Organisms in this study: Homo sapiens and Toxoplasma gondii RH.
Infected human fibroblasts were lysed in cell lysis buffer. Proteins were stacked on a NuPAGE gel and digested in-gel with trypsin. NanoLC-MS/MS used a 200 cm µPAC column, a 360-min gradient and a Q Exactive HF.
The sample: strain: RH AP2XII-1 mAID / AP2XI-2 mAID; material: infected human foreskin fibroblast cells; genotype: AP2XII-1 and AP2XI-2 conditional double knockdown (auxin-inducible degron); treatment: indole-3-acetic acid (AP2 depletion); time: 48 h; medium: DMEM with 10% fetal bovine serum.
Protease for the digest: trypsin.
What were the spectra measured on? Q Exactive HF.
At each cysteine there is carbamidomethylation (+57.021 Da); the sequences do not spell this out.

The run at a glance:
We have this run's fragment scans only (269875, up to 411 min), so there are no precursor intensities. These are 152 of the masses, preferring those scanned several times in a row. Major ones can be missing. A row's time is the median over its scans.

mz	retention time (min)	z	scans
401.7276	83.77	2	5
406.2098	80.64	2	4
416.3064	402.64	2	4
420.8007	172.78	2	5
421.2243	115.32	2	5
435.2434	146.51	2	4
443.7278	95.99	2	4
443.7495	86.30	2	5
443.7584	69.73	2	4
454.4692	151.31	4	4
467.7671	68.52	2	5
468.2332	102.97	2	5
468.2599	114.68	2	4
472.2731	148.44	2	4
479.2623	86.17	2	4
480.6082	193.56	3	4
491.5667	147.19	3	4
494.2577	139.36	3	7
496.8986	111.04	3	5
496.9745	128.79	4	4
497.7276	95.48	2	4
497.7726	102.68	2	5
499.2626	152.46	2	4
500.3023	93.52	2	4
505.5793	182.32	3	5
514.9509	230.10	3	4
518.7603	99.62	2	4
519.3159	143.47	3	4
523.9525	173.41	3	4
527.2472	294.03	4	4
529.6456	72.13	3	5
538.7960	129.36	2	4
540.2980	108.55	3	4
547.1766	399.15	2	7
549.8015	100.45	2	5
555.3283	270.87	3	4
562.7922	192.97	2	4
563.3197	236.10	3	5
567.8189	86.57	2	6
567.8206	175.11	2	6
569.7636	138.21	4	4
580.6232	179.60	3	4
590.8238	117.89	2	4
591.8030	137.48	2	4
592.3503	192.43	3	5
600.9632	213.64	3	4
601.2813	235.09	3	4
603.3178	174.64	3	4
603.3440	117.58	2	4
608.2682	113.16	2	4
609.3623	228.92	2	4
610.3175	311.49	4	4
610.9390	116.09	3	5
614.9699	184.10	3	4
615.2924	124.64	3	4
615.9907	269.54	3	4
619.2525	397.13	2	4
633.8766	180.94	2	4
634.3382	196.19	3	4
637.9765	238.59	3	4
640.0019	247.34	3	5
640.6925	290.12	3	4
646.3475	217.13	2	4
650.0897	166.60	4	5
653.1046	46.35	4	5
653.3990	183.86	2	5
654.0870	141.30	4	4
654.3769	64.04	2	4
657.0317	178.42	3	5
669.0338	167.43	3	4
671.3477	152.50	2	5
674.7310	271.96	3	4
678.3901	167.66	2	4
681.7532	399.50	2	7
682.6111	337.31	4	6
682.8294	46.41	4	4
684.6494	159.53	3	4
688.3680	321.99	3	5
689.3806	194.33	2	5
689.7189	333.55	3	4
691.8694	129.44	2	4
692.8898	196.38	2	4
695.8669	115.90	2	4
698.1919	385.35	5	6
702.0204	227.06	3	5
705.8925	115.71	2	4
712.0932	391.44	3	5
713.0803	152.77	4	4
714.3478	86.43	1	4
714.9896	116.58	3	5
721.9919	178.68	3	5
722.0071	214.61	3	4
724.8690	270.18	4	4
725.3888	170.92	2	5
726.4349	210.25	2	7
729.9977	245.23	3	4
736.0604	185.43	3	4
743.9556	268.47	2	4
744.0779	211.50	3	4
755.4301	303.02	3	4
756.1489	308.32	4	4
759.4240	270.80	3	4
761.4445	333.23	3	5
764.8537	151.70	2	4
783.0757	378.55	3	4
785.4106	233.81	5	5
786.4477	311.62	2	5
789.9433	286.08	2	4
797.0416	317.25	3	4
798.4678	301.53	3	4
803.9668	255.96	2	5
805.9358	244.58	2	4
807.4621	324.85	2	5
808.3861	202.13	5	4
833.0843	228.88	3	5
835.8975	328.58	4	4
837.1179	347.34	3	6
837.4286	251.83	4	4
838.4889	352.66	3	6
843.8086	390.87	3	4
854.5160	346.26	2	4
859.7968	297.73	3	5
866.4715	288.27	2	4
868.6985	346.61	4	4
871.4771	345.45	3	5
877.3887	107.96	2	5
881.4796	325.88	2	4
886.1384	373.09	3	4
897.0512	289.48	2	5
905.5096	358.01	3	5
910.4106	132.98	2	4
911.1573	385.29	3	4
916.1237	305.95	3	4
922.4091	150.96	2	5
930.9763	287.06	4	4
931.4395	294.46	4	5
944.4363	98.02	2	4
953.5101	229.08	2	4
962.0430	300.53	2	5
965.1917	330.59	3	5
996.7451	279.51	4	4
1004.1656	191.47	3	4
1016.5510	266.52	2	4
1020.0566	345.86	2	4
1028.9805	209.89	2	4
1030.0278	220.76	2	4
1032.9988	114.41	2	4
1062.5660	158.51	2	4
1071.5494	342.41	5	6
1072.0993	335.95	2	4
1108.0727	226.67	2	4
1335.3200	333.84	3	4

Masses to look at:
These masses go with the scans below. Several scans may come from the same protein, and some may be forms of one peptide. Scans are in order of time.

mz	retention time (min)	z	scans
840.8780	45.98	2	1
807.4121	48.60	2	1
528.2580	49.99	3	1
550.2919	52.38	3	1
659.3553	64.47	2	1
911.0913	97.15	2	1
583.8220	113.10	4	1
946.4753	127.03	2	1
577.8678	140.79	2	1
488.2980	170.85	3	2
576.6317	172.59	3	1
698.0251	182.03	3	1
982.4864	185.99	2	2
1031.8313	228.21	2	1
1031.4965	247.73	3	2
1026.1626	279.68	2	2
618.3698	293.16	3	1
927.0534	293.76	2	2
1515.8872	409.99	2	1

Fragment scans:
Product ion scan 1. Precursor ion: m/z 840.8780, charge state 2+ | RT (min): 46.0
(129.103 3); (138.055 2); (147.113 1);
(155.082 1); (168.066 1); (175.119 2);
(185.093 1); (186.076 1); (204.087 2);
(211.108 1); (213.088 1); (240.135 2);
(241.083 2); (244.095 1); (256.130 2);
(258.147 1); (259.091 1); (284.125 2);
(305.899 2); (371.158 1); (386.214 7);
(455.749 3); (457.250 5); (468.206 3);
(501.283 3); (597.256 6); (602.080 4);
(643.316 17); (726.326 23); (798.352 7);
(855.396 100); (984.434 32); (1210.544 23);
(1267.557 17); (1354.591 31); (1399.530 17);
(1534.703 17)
Peptide candidates:
1. ASAPSGPEEPDGEAPGGR [99%]
Source protein: non-specific serine/threonine protein kinase (BN1205_094270, A0A0F7VBA1, Toxoplasma gondii)
Peaks accounted for: 855.40 [y9]; 984.43 [y10]; 1354.59 [y14]; 1210.54 [y12]; 726.33 [y15^2]; 643.32 [y7]; 1267.56 [y13]; 386.21 [y4]; 597.26 [y12-17^2]; 457.25 [y5]; 468.21 [internal PSGPE]; 175.12 [y1]; 256.13 [internal SAP]; 284.13 [internal GPE]; 241.08 [internal EE-18]; 371.16 [internal SGPE]; 259.09 [internal EE]; 185.09 [internal PS]; 213.09 [internal PD]; 155.08 [internal GP]

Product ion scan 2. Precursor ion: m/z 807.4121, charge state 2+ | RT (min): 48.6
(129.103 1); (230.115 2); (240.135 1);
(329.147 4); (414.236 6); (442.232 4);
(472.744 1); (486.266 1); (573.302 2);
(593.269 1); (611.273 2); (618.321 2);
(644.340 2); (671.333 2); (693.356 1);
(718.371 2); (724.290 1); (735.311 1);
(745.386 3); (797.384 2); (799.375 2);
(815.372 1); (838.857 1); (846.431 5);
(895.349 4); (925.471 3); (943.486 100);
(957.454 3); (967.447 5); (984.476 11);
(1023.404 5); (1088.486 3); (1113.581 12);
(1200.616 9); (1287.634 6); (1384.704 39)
Peptide candidates:
1. TQPSSGIPTTASGGGPAK [99%]
Source protein: Uncharacterized protein (TGRH88_062610, A0A7J6JU10, Toxoplasma gondii)
Peaks accounted for: 943.49 [y11]; 1384.70 [y16]; 1113.58 [y13]; 1200.62 [y14]; 1287.63 [y15]; 846.43 [y10]; 442.23 [internal PSSGI]; 329.15 [internal PSSG]; 925.47 [y11-18]; 745.39 [y9]; 573.30 [y7]; 671.33 [b7]; 230.12 [b2]; 644.34 [y8]; 486.27 [y6]; 129.10 [y1-18]

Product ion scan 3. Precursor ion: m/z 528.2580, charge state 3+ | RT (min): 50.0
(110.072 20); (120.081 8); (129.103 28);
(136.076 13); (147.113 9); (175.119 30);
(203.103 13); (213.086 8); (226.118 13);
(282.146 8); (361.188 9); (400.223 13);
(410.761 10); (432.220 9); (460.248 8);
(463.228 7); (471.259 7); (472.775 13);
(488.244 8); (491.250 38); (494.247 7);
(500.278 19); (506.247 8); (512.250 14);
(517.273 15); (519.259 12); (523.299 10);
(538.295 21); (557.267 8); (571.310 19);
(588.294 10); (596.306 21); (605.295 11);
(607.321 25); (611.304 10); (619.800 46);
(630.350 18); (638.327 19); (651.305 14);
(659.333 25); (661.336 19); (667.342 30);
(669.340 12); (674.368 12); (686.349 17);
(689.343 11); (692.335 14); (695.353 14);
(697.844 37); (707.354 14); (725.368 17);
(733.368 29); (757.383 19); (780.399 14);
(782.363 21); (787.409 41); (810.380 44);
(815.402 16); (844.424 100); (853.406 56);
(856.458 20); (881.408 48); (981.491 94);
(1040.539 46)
Peptide candidates: none found
A peptide near this m/z would explain some peaks: LAGVAGEHGNGVGVGER, charge 3, m/z 526.94; its peaks: 175.12 [y1]; 460.25 [y4]; 517.27 [y5]; 787.41 [y8]; 844.42 [y9]; 981.49 [y10]

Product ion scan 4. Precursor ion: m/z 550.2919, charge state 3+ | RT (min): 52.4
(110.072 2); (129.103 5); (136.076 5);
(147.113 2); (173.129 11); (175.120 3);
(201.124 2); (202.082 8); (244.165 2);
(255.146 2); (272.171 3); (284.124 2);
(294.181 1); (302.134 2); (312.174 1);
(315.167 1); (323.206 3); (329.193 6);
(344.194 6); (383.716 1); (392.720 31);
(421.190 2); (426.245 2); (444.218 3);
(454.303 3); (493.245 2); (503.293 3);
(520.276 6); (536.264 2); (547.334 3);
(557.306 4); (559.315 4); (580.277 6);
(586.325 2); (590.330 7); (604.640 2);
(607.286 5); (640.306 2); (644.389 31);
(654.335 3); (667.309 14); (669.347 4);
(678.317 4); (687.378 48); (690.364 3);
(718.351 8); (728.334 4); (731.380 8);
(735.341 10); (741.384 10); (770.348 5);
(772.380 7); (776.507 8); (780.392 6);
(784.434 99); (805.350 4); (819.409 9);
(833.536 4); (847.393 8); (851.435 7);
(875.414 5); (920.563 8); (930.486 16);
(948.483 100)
Peptide candidates:
1. SIEATAKPALSSSCVK [99%]
Source protein: Uncharacterized protein (TGRH88_062610, A0A7J6JU10, Toxoplasma gondii)
Peaks accounted for: 948.48 [y9]; 667.31 [y6]; 173.13 [a2]; 851.44 [y8]; 580.28 [y5]; 780.39 [y7]; 129.10 [y1-18]; 284.12 [internal EAT-18]; 201.12 [b2]; 493.25 [y4]; 147.11 [y1]; 302.13 [internal EAT]
Likely co-fragmented peptide: SNLPPSSIAGR, charge 2, m/z 549.80; its peaks: 175.12 [y1]; 202.08 [b2]; 315.17 [b3]; 503.29 [y5]; 590.33 [y6]; 687.38 [y7]; 784.43 [y8]

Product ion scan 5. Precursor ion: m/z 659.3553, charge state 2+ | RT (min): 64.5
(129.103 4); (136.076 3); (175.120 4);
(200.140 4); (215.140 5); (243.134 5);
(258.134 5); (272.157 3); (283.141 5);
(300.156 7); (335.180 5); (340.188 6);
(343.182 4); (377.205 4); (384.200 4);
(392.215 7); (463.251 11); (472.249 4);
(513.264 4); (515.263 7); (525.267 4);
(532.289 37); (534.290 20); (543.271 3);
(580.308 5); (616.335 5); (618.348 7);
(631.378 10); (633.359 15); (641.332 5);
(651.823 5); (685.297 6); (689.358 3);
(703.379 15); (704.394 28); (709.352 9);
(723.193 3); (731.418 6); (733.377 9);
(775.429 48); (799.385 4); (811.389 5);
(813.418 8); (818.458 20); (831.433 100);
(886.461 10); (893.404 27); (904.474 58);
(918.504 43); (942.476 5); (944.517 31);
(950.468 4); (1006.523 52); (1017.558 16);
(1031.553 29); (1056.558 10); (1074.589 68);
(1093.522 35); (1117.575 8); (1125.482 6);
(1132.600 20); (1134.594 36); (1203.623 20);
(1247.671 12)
Peptide candidates:
1. AATGLEAAVAAGTSK [99%]
Source protein: Uncharacterized protein (TGRH88_062610, A0A7J6JU10, Toxoplasma gondii)
Peaks accounted for: 1074.59 [y12]; 904.47 [y10]; 775.43 [y9]; 704.39 [y8]; 534.29 [y6]; 1017.56 [y11]; 633.36 [y7]; 463.25 [y5]; 1056.56 [y12-18]; 886.46 [y10-18]; 392.22 [y4]; 300.16 [internal GLE]; 283.14 [b4-18]; 616.34 [y7-17]; 129.10 [y1-18]; 525.27 [b6-18]; 543.27 [b6]

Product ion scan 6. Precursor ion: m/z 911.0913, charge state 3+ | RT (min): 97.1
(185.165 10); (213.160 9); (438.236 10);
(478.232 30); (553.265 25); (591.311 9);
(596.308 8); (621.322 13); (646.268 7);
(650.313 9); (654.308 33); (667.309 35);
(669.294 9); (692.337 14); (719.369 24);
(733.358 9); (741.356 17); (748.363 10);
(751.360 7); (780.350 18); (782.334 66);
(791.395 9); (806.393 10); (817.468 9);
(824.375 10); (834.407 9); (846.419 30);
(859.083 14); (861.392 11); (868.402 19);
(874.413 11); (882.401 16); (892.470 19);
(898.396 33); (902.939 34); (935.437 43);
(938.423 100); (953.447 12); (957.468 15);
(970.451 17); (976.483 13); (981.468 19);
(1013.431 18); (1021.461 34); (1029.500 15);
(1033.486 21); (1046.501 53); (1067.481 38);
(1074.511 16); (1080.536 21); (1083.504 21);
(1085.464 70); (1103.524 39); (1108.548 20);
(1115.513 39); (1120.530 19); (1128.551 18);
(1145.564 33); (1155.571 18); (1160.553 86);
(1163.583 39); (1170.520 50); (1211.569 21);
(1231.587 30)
Peptide candidates:
1. RGPIGDTGDTAETQGNPQGWTTWER isolated at M+1 [65%]
2. another sequence or form [35%]
Source protein: non-specific serine/threonine protein kinase (BN1205_094270, A0A0F7VBA1, Toxoplasma gondii), if the peptide is right
Peaks accounted for: 1160.55 [y9]; 1170.52 [b12]; 935.44 [y7]; 898.40 [b18^2]; 970.45 [b10]; 692.34 [y5]; 953.45 [b10-17]; 861.39 [y6-17]; 596.31 [b6]

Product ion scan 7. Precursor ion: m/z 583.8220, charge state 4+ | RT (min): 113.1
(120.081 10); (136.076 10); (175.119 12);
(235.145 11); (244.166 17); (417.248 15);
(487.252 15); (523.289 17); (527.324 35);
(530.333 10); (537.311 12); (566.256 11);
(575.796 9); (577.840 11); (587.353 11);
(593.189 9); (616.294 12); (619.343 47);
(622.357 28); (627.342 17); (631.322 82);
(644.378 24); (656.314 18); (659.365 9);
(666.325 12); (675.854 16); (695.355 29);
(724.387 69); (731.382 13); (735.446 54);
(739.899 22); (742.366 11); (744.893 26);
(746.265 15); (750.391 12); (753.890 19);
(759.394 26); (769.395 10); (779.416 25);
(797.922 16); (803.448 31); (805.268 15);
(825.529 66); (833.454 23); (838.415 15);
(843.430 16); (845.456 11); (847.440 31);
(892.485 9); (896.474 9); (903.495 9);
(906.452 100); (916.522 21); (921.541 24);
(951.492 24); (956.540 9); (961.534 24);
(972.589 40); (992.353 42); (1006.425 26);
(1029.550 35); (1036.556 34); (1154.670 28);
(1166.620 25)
Peptide candidates:
1. LEQHSAILHHPGSVWIPSVPK [90%]
Source protein: Uncharacterized protein (TGRH88_062610, A0A7J6JU10, Toxoplasma gondii)
Peaks accounted for: 1029.55 [b9]; 527.32 [y5]; 1036.56 [b19-17^2]; 695.36 [b13-18^2]; 744.89 [b14-18^2]; 1166.62 [b10]; 779.42 [b7]; 753.89 [b14^2]; 523.29 [y19^4]; 244.17 [y2]; 838.42 [b15-17^2]; 666.33 [b6]; 892.49 [b8]

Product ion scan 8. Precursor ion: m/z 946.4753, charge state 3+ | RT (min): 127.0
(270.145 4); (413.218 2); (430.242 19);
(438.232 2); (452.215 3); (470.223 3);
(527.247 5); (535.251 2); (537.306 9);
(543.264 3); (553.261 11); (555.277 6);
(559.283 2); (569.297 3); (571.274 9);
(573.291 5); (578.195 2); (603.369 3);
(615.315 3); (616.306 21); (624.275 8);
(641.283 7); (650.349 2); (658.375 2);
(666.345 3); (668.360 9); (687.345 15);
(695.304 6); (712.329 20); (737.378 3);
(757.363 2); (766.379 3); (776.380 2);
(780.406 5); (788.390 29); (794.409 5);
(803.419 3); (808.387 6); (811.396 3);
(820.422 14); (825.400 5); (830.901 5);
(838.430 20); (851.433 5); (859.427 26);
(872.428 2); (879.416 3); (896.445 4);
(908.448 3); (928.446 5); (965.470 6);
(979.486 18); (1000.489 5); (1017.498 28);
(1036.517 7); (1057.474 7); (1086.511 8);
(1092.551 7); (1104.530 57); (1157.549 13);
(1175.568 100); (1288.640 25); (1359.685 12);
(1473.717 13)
Peptide candidates:
1. EATPATPAVPETAQNAIASASATAGEPSAR [99%]
Source protein: Uncharacterized protein (TGRH88_062610, A0A7J6JU10, Toxoplasma gondii)
Peaks accounted for: 1175.57 [y13]; 1104.53 [y12]; 788.39 [y8]; 1017.50 [y11]; 859.43 [y9]; 1288.64 [y14]; 616.31 [y6]; 838.43 [b9]; 430.24 [y4]; 687.35 [y7]; 820.42 [b9-18]; 1157.55 [y13-18]; 1359.69 [y15]; 553.26 [b6-18]; 571.27 [b6]; 537.31 [internal PATPAV]; 1086.51 [y12-18]; 1000.49 [y21^2]; 928.45 [y10-18]; 527.25 [internal PETAQ]; 270.15 [internal ATP]; 452.22 [b5-18]; 470.22 [b5]; 413.22 [y4-17]; 559.28 [y5]; 438.23 [internal PATPA]

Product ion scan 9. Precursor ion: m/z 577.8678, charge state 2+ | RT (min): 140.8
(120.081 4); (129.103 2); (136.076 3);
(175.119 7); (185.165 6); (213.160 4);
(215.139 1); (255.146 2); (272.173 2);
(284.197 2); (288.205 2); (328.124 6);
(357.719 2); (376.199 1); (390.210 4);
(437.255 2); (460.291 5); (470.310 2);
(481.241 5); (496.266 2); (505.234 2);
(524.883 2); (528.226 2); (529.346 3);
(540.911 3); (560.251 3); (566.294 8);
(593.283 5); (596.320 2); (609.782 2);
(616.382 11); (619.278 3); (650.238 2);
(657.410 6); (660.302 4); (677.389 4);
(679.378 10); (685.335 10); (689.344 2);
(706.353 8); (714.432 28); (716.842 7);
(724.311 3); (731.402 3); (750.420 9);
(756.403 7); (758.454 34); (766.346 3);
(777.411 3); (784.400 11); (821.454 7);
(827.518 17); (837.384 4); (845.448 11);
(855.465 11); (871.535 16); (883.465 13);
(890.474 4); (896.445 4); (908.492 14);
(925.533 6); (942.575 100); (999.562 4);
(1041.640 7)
Peptide candidates:
1. LVALTQQLLR [99%]
Source protein: Golgi SNARE protein, putative (BN1205_064070, B9PLX3, Toxoplasma gondii)
Peaks accounted for: 942.58 [y8]; 758.45 [y6]; 871.54 [y7]; 175.12 [y1]; 1041.64 [y9]; 657.41 [y5]; 185.17 [a2]; 213.16 [b2]; 529.35 [y4]; 288.21 [y2]; 284.20 [b3]
Likely co-fragmented peptide: GAQPSPFVPVR, charge 2, m/z 577.82; its peaks: 470.31 [y4]; 685.34 [b7]; 714.43 [y6]; 784.40 [b8]

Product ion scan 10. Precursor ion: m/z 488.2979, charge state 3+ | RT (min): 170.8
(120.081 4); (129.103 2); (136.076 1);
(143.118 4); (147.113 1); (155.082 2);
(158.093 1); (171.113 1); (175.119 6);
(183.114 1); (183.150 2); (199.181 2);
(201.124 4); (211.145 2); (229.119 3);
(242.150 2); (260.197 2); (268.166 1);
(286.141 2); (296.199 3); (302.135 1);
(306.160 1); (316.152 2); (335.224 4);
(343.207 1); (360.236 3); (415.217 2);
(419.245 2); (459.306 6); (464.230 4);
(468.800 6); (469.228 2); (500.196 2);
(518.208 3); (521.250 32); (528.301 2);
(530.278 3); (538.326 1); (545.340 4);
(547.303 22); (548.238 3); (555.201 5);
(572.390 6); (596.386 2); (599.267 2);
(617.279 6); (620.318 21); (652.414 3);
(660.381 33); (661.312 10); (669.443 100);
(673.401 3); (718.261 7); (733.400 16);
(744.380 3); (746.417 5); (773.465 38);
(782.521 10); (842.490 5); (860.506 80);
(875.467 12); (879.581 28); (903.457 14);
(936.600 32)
Peptide candidates:
1. GLLDGAGPLPLVGKR [99%]
Source protein: Alanine--tRNA ligase (TGVEG_219540, V4Z4M5, Toxoplasma gondii)
Peaks accounted for: 669.44 [y6]; 936.60 [y9]; 879.58 [y8]; 782.52 [y7]; 175.12 [y1]; 459.31 [y4]; 572.39 [y5]; 468.80 [y9^2]; 143.12 [a2]; 335.22 [y6^2]; 652.41 [y6-17]; 360.24 [y3]; 286.14 [internal LDG]; 171.11 [b2]; 268.17 [internal GPL]; 343.21 [y3-17]; 158.09 [y1-17]
Likely co-fragmented peptide: SDLSDVILVGGMTR, charge 3, m/z 488.26; its peaks: 316.15 [b3]; 464.23 [y4]; 518.21 [b5]; 521.25 [y5]; 617.28 [b6]; 620.32 [y6]; 733.40 [y7]

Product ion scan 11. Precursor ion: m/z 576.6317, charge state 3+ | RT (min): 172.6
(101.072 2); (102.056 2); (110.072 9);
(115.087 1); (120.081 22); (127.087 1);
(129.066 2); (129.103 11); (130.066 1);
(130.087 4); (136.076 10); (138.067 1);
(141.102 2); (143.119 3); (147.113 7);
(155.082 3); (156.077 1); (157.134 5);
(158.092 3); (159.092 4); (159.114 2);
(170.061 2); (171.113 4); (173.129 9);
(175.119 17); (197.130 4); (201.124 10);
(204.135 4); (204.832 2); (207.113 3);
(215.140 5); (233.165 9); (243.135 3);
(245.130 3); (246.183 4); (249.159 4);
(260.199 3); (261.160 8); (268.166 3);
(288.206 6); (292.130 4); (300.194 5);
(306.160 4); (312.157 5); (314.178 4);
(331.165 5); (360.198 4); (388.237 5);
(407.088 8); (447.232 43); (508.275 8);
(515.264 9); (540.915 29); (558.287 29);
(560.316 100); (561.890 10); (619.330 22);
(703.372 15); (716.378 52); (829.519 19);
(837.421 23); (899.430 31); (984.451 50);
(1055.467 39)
Peptide candidates:
1. LAESHSMLDAILSQGR [55%]
2. another sequence or form [45%]
Source protein: Golgi SNARE protein, putative (BN1205_064070, B9PLX3, Toxoplasma gondii), if the peptide is right
Peaks accounted for: 560.32 [y5]; 984.45 [b9]; 447.23 [y4]; 175.12 [y1]; 110.07 [imm H]; 157.13 [a2]; 360.20 [y3]; 158.09 [y1-17]; 102.06 [imm E]; 101.07 [imm Q]

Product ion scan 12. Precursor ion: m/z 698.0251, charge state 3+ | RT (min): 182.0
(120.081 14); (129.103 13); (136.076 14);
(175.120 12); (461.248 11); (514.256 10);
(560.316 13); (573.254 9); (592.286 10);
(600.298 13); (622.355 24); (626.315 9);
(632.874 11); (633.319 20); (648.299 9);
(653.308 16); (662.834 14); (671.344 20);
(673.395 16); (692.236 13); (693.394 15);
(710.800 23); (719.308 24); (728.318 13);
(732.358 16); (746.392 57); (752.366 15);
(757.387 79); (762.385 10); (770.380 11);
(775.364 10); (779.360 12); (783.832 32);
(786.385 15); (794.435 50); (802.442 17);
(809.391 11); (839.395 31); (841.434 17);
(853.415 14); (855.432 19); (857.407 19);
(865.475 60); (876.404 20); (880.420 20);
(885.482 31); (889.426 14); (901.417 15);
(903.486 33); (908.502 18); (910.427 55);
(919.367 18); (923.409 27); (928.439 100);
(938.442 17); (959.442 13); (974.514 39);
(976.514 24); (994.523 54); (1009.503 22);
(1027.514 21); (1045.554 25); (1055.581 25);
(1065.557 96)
Peptide candidates:
1. EGAADKVDAAVAEATAFAEKK [99%]
Source protein: Alanine--tRNA ligase (TGVEG_219540, V4Z4M5, Toxoplasma gondii)
Peaks accounted for: 928.44 [b10]; 1065.56 [y10]; 865.48 [y8]; 910.43 [b10-18]; 994.52 [y9]; 794.44 [y7]; 839.40 [b9-18]; 976.51 [y9-18]; 622.36 [y5]; 1009.50 [b11-18]; 1027.51 [b11]; 671.34 [b7]; 857.41 [b9]; 693.39 [y6]; 120.08 [imm F]; 129.10 [y1-18]; 809.39 [b17^2]; 514.26 [b11^2]

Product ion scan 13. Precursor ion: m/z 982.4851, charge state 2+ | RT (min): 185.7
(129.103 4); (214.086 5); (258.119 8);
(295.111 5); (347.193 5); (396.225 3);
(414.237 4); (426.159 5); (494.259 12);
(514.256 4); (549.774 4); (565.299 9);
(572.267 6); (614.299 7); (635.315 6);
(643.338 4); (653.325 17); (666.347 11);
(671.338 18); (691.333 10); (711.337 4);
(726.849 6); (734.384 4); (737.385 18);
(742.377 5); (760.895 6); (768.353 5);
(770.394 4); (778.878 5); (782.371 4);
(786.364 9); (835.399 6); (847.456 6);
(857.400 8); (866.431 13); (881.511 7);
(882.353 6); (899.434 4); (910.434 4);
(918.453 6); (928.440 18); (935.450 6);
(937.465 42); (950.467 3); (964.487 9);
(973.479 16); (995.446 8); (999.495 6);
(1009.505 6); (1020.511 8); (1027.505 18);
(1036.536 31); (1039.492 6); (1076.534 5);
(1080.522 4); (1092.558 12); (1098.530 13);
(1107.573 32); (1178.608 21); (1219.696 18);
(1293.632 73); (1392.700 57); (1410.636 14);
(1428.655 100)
Relative to scan 12, this peptide measures about 128.10 Da lighter. Shared peaks include that scan's b7, b9, b10, b11 and b11^2. Moved by the same mass: that scan's y5 to 494.26 (y4 here), y6 to 565.30 (y5 here), y7 to 666.35 (y6 here), y8 to 737.39 (y7 here), y9 to 866.43 (y8 here).
Peptide candidates:
1. EGAADKVDAAVAEATAFAEK [99%]
Source protein: Alanine--tRNA ligase (TGVEG_219540, V4Z4M5, Toxoplasma gondii)
Peaks accounted for: 1293.63 [y13]; 1392.70 [y14]; 937.47 [y9]; 1107.57 [y11]; 1036.54 [y10]; 1178.61 [y12]; 928.44 [b10]; 671.34 [b7]; 737.39 [y7]; 1027.51 [b11]; 653.33 [b7-18]; 973.48 [prec-18^2]; 866.43 [y8]; 494.26 [y4]; 666.35 [y6]; 691.33 [b15-18^2]; 565.30 [y5]; 786.36 [b8]; 857.40 [b9]; 614.30 [b13^2]; 726.85 [b16-18^2]; 760.90 [y15^2]; 1009.51 [b11-18]; 572.27 [b6]; 768.35 [b8-18]; 347.19 [y3]; 426.16 [b5-18]; 129.10 [y1-18]; 643.34 [a7]; 1080.52 [b12-18]; 549.77 [b12^2]; 910.43 [b10-18]; 514.26 [b11^2]; 414.24 [internal ADKV]

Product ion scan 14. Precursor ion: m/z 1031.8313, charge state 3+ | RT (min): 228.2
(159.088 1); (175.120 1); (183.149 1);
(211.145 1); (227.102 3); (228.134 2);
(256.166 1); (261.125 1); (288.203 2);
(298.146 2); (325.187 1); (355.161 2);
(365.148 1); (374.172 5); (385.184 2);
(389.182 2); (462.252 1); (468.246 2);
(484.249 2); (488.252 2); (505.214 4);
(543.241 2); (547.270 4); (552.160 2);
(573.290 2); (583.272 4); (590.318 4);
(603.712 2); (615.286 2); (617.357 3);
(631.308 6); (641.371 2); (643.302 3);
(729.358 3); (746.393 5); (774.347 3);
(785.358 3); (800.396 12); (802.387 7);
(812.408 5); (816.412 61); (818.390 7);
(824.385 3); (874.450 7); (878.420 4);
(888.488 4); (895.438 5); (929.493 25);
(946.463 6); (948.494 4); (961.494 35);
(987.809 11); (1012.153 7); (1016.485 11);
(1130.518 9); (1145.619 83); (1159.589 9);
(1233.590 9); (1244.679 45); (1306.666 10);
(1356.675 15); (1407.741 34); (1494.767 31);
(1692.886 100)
Peptide candidates:
1. GEPITIM(ox)HDFTSGSAPEFMVLPEQIDSK isolated at M+1 [80%]
2. another sequence or form [20%]
Source protein: Uncharacterized protein (TGRH88_062610, A0A7J6JU10, Toxoplasma gondii), if the peptide is right
Peaks accounted for: 816.41 [y7]; 929.49 [y8]; 1306.67 [y11]; 1159.59 [y10]; 946.46 [b9-64]; 895.44 [b8]; 590.32 [y5]; 573.29 [y5-17]; 462.25 [y4]

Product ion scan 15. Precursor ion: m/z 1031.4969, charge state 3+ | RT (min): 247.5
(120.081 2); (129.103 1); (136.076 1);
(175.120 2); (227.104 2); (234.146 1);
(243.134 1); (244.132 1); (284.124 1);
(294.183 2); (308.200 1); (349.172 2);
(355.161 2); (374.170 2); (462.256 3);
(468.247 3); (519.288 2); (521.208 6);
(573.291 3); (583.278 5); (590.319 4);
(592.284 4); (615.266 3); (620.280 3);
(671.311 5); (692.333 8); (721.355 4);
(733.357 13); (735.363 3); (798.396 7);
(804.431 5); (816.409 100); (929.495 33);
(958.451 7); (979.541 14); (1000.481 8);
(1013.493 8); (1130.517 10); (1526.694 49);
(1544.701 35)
Peptide candidates:
1. GEPITIMHDFTSGSAPEFM(ox)VLPEQIDSK [90%]
Source protein: Uncharacterized protein (TGRH88_062610, A0A7J6JU10, Toxoplasma gondii)
Peaks accounted for: 816.41 [y7]; 1526.69 [b15-18]; 1544.70 [b15]; 929.50 [y8]; 733.36 [internal PEFM(ox)VL]; 798.40 [y7-18]; 521.21 [internal PEFM(ox)]; 590.32 [y5]; 573.29 [y5-17]; 468.25 [internal LPEQ]; 462.26 [y4]; 355.16 [internal PEQ]; 227.10 [internal EP]; 374.17 [internal PEF]; 120.08 [imm F]; 349.17 [y3]; 234.15 [y2]; 129.10 [y1-18]; 284.12 [b3]

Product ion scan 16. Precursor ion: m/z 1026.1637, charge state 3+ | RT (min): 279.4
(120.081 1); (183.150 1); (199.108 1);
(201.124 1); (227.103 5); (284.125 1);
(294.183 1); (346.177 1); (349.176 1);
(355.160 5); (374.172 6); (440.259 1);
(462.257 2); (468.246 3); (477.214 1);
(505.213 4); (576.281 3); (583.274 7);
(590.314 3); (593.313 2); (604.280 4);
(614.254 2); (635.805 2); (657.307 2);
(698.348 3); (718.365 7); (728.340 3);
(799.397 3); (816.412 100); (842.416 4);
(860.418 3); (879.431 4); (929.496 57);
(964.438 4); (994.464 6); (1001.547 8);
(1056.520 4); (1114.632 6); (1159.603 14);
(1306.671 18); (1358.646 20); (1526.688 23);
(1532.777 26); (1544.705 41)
Compared with scan 15, this peptide measures about 16.00 Da lighter. Recurring here: that scan's b3, b15, y3, y4, y5, y7 and y8.
Peptide candidates:
1. GEPITIMHDFTSGSAPEFMVLPEQIDSK [90%]
Source protein: Uncharacterized protein (TGRH88_062610, A0A7J6JU10, Toxoplasma gondii)
Peaks accounted for: 816.41 [y7]; 929.50 [y8]; 1544.71 [b15]; 1532.78 [y13]; 1526.69 [b15-18]; 1306.67 [y11]; 1159.60 [y10]; 583.27 [internal PEQID]; 718.37 [y12^2]; 374.17 [internal PEF]; 994.46 [b9]; 355.16 [internal PEQ]; 227.10 [internal EP]; 879.43 [b8]; 505.21 [internal PEFM]; 604.28 [internal PEFMV]; 728.34 [b14-18^2]; 468.25 [internal LPEQ]; 799.40 [y7-17]; 590.31 [y5]; 462.26 [y4]; 199.11 [internal EP-28]; 349.18 [y3]; 284.13 [b3]; 346.18 [internal TIM]; 120.08 [imm F]

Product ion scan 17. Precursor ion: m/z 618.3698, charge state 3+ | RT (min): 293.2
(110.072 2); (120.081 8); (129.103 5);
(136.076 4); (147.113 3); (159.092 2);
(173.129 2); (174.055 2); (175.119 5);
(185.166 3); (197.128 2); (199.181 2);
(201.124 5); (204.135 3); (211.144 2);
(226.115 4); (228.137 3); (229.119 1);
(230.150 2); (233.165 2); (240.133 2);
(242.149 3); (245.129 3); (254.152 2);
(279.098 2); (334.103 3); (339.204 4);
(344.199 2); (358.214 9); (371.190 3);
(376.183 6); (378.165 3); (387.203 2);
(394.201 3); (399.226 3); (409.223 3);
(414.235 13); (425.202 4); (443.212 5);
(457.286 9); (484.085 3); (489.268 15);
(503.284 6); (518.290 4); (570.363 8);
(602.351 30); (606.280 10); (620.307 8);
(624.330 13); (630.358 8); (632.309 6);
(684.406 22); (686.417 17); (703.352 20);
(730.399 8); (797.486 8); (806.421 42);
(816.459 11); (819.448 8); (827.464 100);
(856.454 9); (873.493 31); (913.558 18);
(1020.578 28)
Peptide candidates:
1. TKPFLVLNLPQLLGDGK [99%]
Source protein: Alanine--tRNA ligase (TGVEG_219540, V4Z4M5, Toxoplasma gondii)
Peaks accounted for: 827.46 [y8]; 602.35 [y6]; 684.41 [internal PFLVLN]; 913.56 [b8]; 489.27 [y5]; 414.24 [y8^2]; 358.21 [internal PFL]; 570.36 [internal PFLVL]; 120.08 [imm F]; 376.18 [y4]; 129.10 [y1-18]; 339.20 [internal LPQ]; 245.13 [internal PF]; 242.15 [internal QL]; 204.14 [y2]; 228.14 [internal LN]; 399.23 [internal LLGD]; 147.11 [y1]; 211.14 [internal LP]; 230.15 [b2]

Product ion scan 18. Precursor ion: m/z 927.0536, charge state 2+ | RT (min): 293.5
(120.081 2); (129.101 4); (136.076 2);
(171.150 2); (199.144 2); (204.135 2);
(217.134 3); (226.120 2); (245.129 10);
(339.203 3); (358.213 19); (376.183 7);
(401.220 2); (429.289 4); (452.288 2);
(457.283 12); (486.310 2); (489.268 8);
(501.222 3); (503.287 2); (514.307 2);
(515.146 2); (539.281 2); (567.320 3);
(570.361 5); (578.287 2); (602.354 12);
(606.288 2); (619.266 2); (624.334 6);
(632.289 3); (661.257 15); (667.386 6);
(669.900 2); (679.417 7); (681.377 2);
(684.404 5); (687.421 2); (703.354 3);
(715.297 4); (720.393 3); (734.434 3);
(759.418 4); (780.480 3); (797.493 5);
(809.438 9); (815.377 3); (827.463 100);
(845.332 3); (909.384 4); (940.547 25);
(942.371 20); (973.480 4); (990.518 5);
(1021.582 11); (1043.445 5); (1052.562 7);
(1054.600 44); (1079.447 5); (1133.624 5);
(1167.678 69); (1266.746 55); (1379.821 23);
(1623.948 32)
Same neutral mass as scan 17, in a different charge state and at about the same time. Recurring here: scan 17's y2, y4, y5, y6 and y8.
Peptide candidates:
1. TKPFLVLNLPQLLGDGK [99%]
Source protein: Alanine--tRNA ligase (TGVEG_219540, V4Z4M5, Toxoplasma gondii)
Peaks accounted for: 827.46 [y8]; 1167.68 [y11]; 1266.75 [y12]; 1054.60 [y10]; 1623.95 [y15]; 940.55 [y9]; 1379.82 [y13]; 358.21 [internal PFL]; 457.28 [b8^2]; 602.35 [y6]; 245.13 [internal PF]; 489.27 [y5]; 376.18 [y4]; 624.33 [internal PQLLGD]; 339.20 [internal LPQ]; 217.13 [internal PF-28]; 452.29 [internal LPQL]; 120.08 [imm F]; 226.12 [internal PQ]; 486.31 [internal KPFL]; 204.14 [y2]

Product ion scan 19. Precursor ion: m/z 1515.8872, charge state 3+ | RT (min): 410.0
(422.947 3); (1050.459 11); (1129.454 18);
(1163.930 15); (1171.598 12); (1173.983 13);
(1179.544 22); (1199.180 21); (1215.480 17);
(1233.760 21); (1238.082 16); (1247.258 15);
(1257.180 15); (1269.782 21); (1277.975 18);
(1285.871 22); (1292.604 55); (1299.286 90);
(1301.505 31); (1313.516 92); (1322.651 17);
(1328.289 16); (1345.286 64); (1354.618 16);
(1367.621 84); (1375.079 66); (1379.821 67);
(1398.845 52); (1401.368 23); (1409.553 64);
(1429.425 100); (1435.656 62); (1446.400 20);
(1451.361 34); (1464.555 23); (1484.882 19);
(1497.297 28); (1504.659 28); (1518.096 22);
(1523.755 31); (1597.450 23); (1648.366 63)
Peptide candidates: unknown

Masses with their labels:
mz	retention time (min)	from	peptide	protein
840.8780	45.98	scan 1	ASAPSGPEEPDGEAPGGR	non-specific serine/threonine protein kinase (A0A0F7VBA1)
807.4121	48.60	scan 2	TQPSSGIPTTASGGGPAK	Uncharacterized protein (A0A7J6JU10)
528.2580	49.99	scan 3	no label	-
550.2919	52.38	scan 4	SIEATAKPALSSSCVK	Uncharacterized protein (A0A7J6JU10)
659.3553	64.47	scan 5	AATGLEAAVAAGTSK	Uncharacterized protein (A0A7J6JU10)
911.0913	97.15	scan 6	RGPIGDTGDTAETQGNPQGWTTWER isolated at M+1 (uncertain)	non-specific serine/threonine protein kinase (A0A0F7VBA1), if the peptide is right
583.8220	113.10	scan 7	LEQHSAILHHPGSVWIPSVPK	Uncharacterized protein (A0A7J6JU10)
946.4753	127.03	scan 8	EATPATPAVPETAQNAIASASATAGEPSAR	Uncharacterized protein (A0A7J6JU10)
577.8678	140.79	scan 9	LVALTQQLLR	Golgi SNARE protein, putative (B9PLX3)
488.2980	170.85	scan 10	GLLDGAGPLPLVGKR	Alanine--tRNA ligase (V4Z4M5)
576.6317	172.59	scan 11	LAESHSMLDAILSQGR (uncertain)	Golgi SNARE protein, putative (B9PLX3), if the peptide is right
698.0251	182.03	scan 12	EGAADKVDAAVAEATAFAEKK	Alanine--tRNA ligase (V4Z4M5)
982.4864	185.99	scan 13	EGAADKVDAAVAEATAFAEK	Alanine--tRNA ligase (V4Z4M5)
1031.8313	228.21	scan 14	GEPITIM(ox)HDFTSGSAPEFMVLPEQIDSK isolated at M+1 (uncertain)	Uncharacterized protein (A0A7J6JU10), if the peptide is right
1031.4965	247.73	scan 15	GEPITIMHDFTSGSAPEFM(ox)VLPEQIDSK	Uncharacterized protein (A0A7J6JU10)
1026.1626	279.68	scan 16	GEPITIMHDFTSGSAPEFMVLPEQIDSK	Uncharacterized protein (A0A7J6JU10)
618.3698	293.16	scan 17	TKPFLVLNLPQLLGDGK	Alanine--tRNA ligase (V4Z4M5)
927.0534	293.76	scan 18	TKPFLVLNLPQLLGDGK	Alanine--tRNA ligase (V4Z4M5)
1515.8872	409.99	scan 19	no label	-

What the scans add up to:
- Scans 2, 4, 5, 7, 8, 15 and 16: 6 peptides of Uncharacterized protein (TGRH88_062610, A0A7J6JU10, Toxoplasma gondii). These scans cover residues 12-41, 481-495, 859-876, 912-927, 941-968 and 1032-1052 of its 1283 residues. Scan 14 may belong here too.
- Scans 10, 12, 13, 17 and 18: 4 peptides of Alanine--tRNA ligase (TGVEG_219540, V4Z4M5, Toxoplasma gondii). These scans cover residues 1114-1128, 1169-1185 and 1257-1277 of its 1280 residues.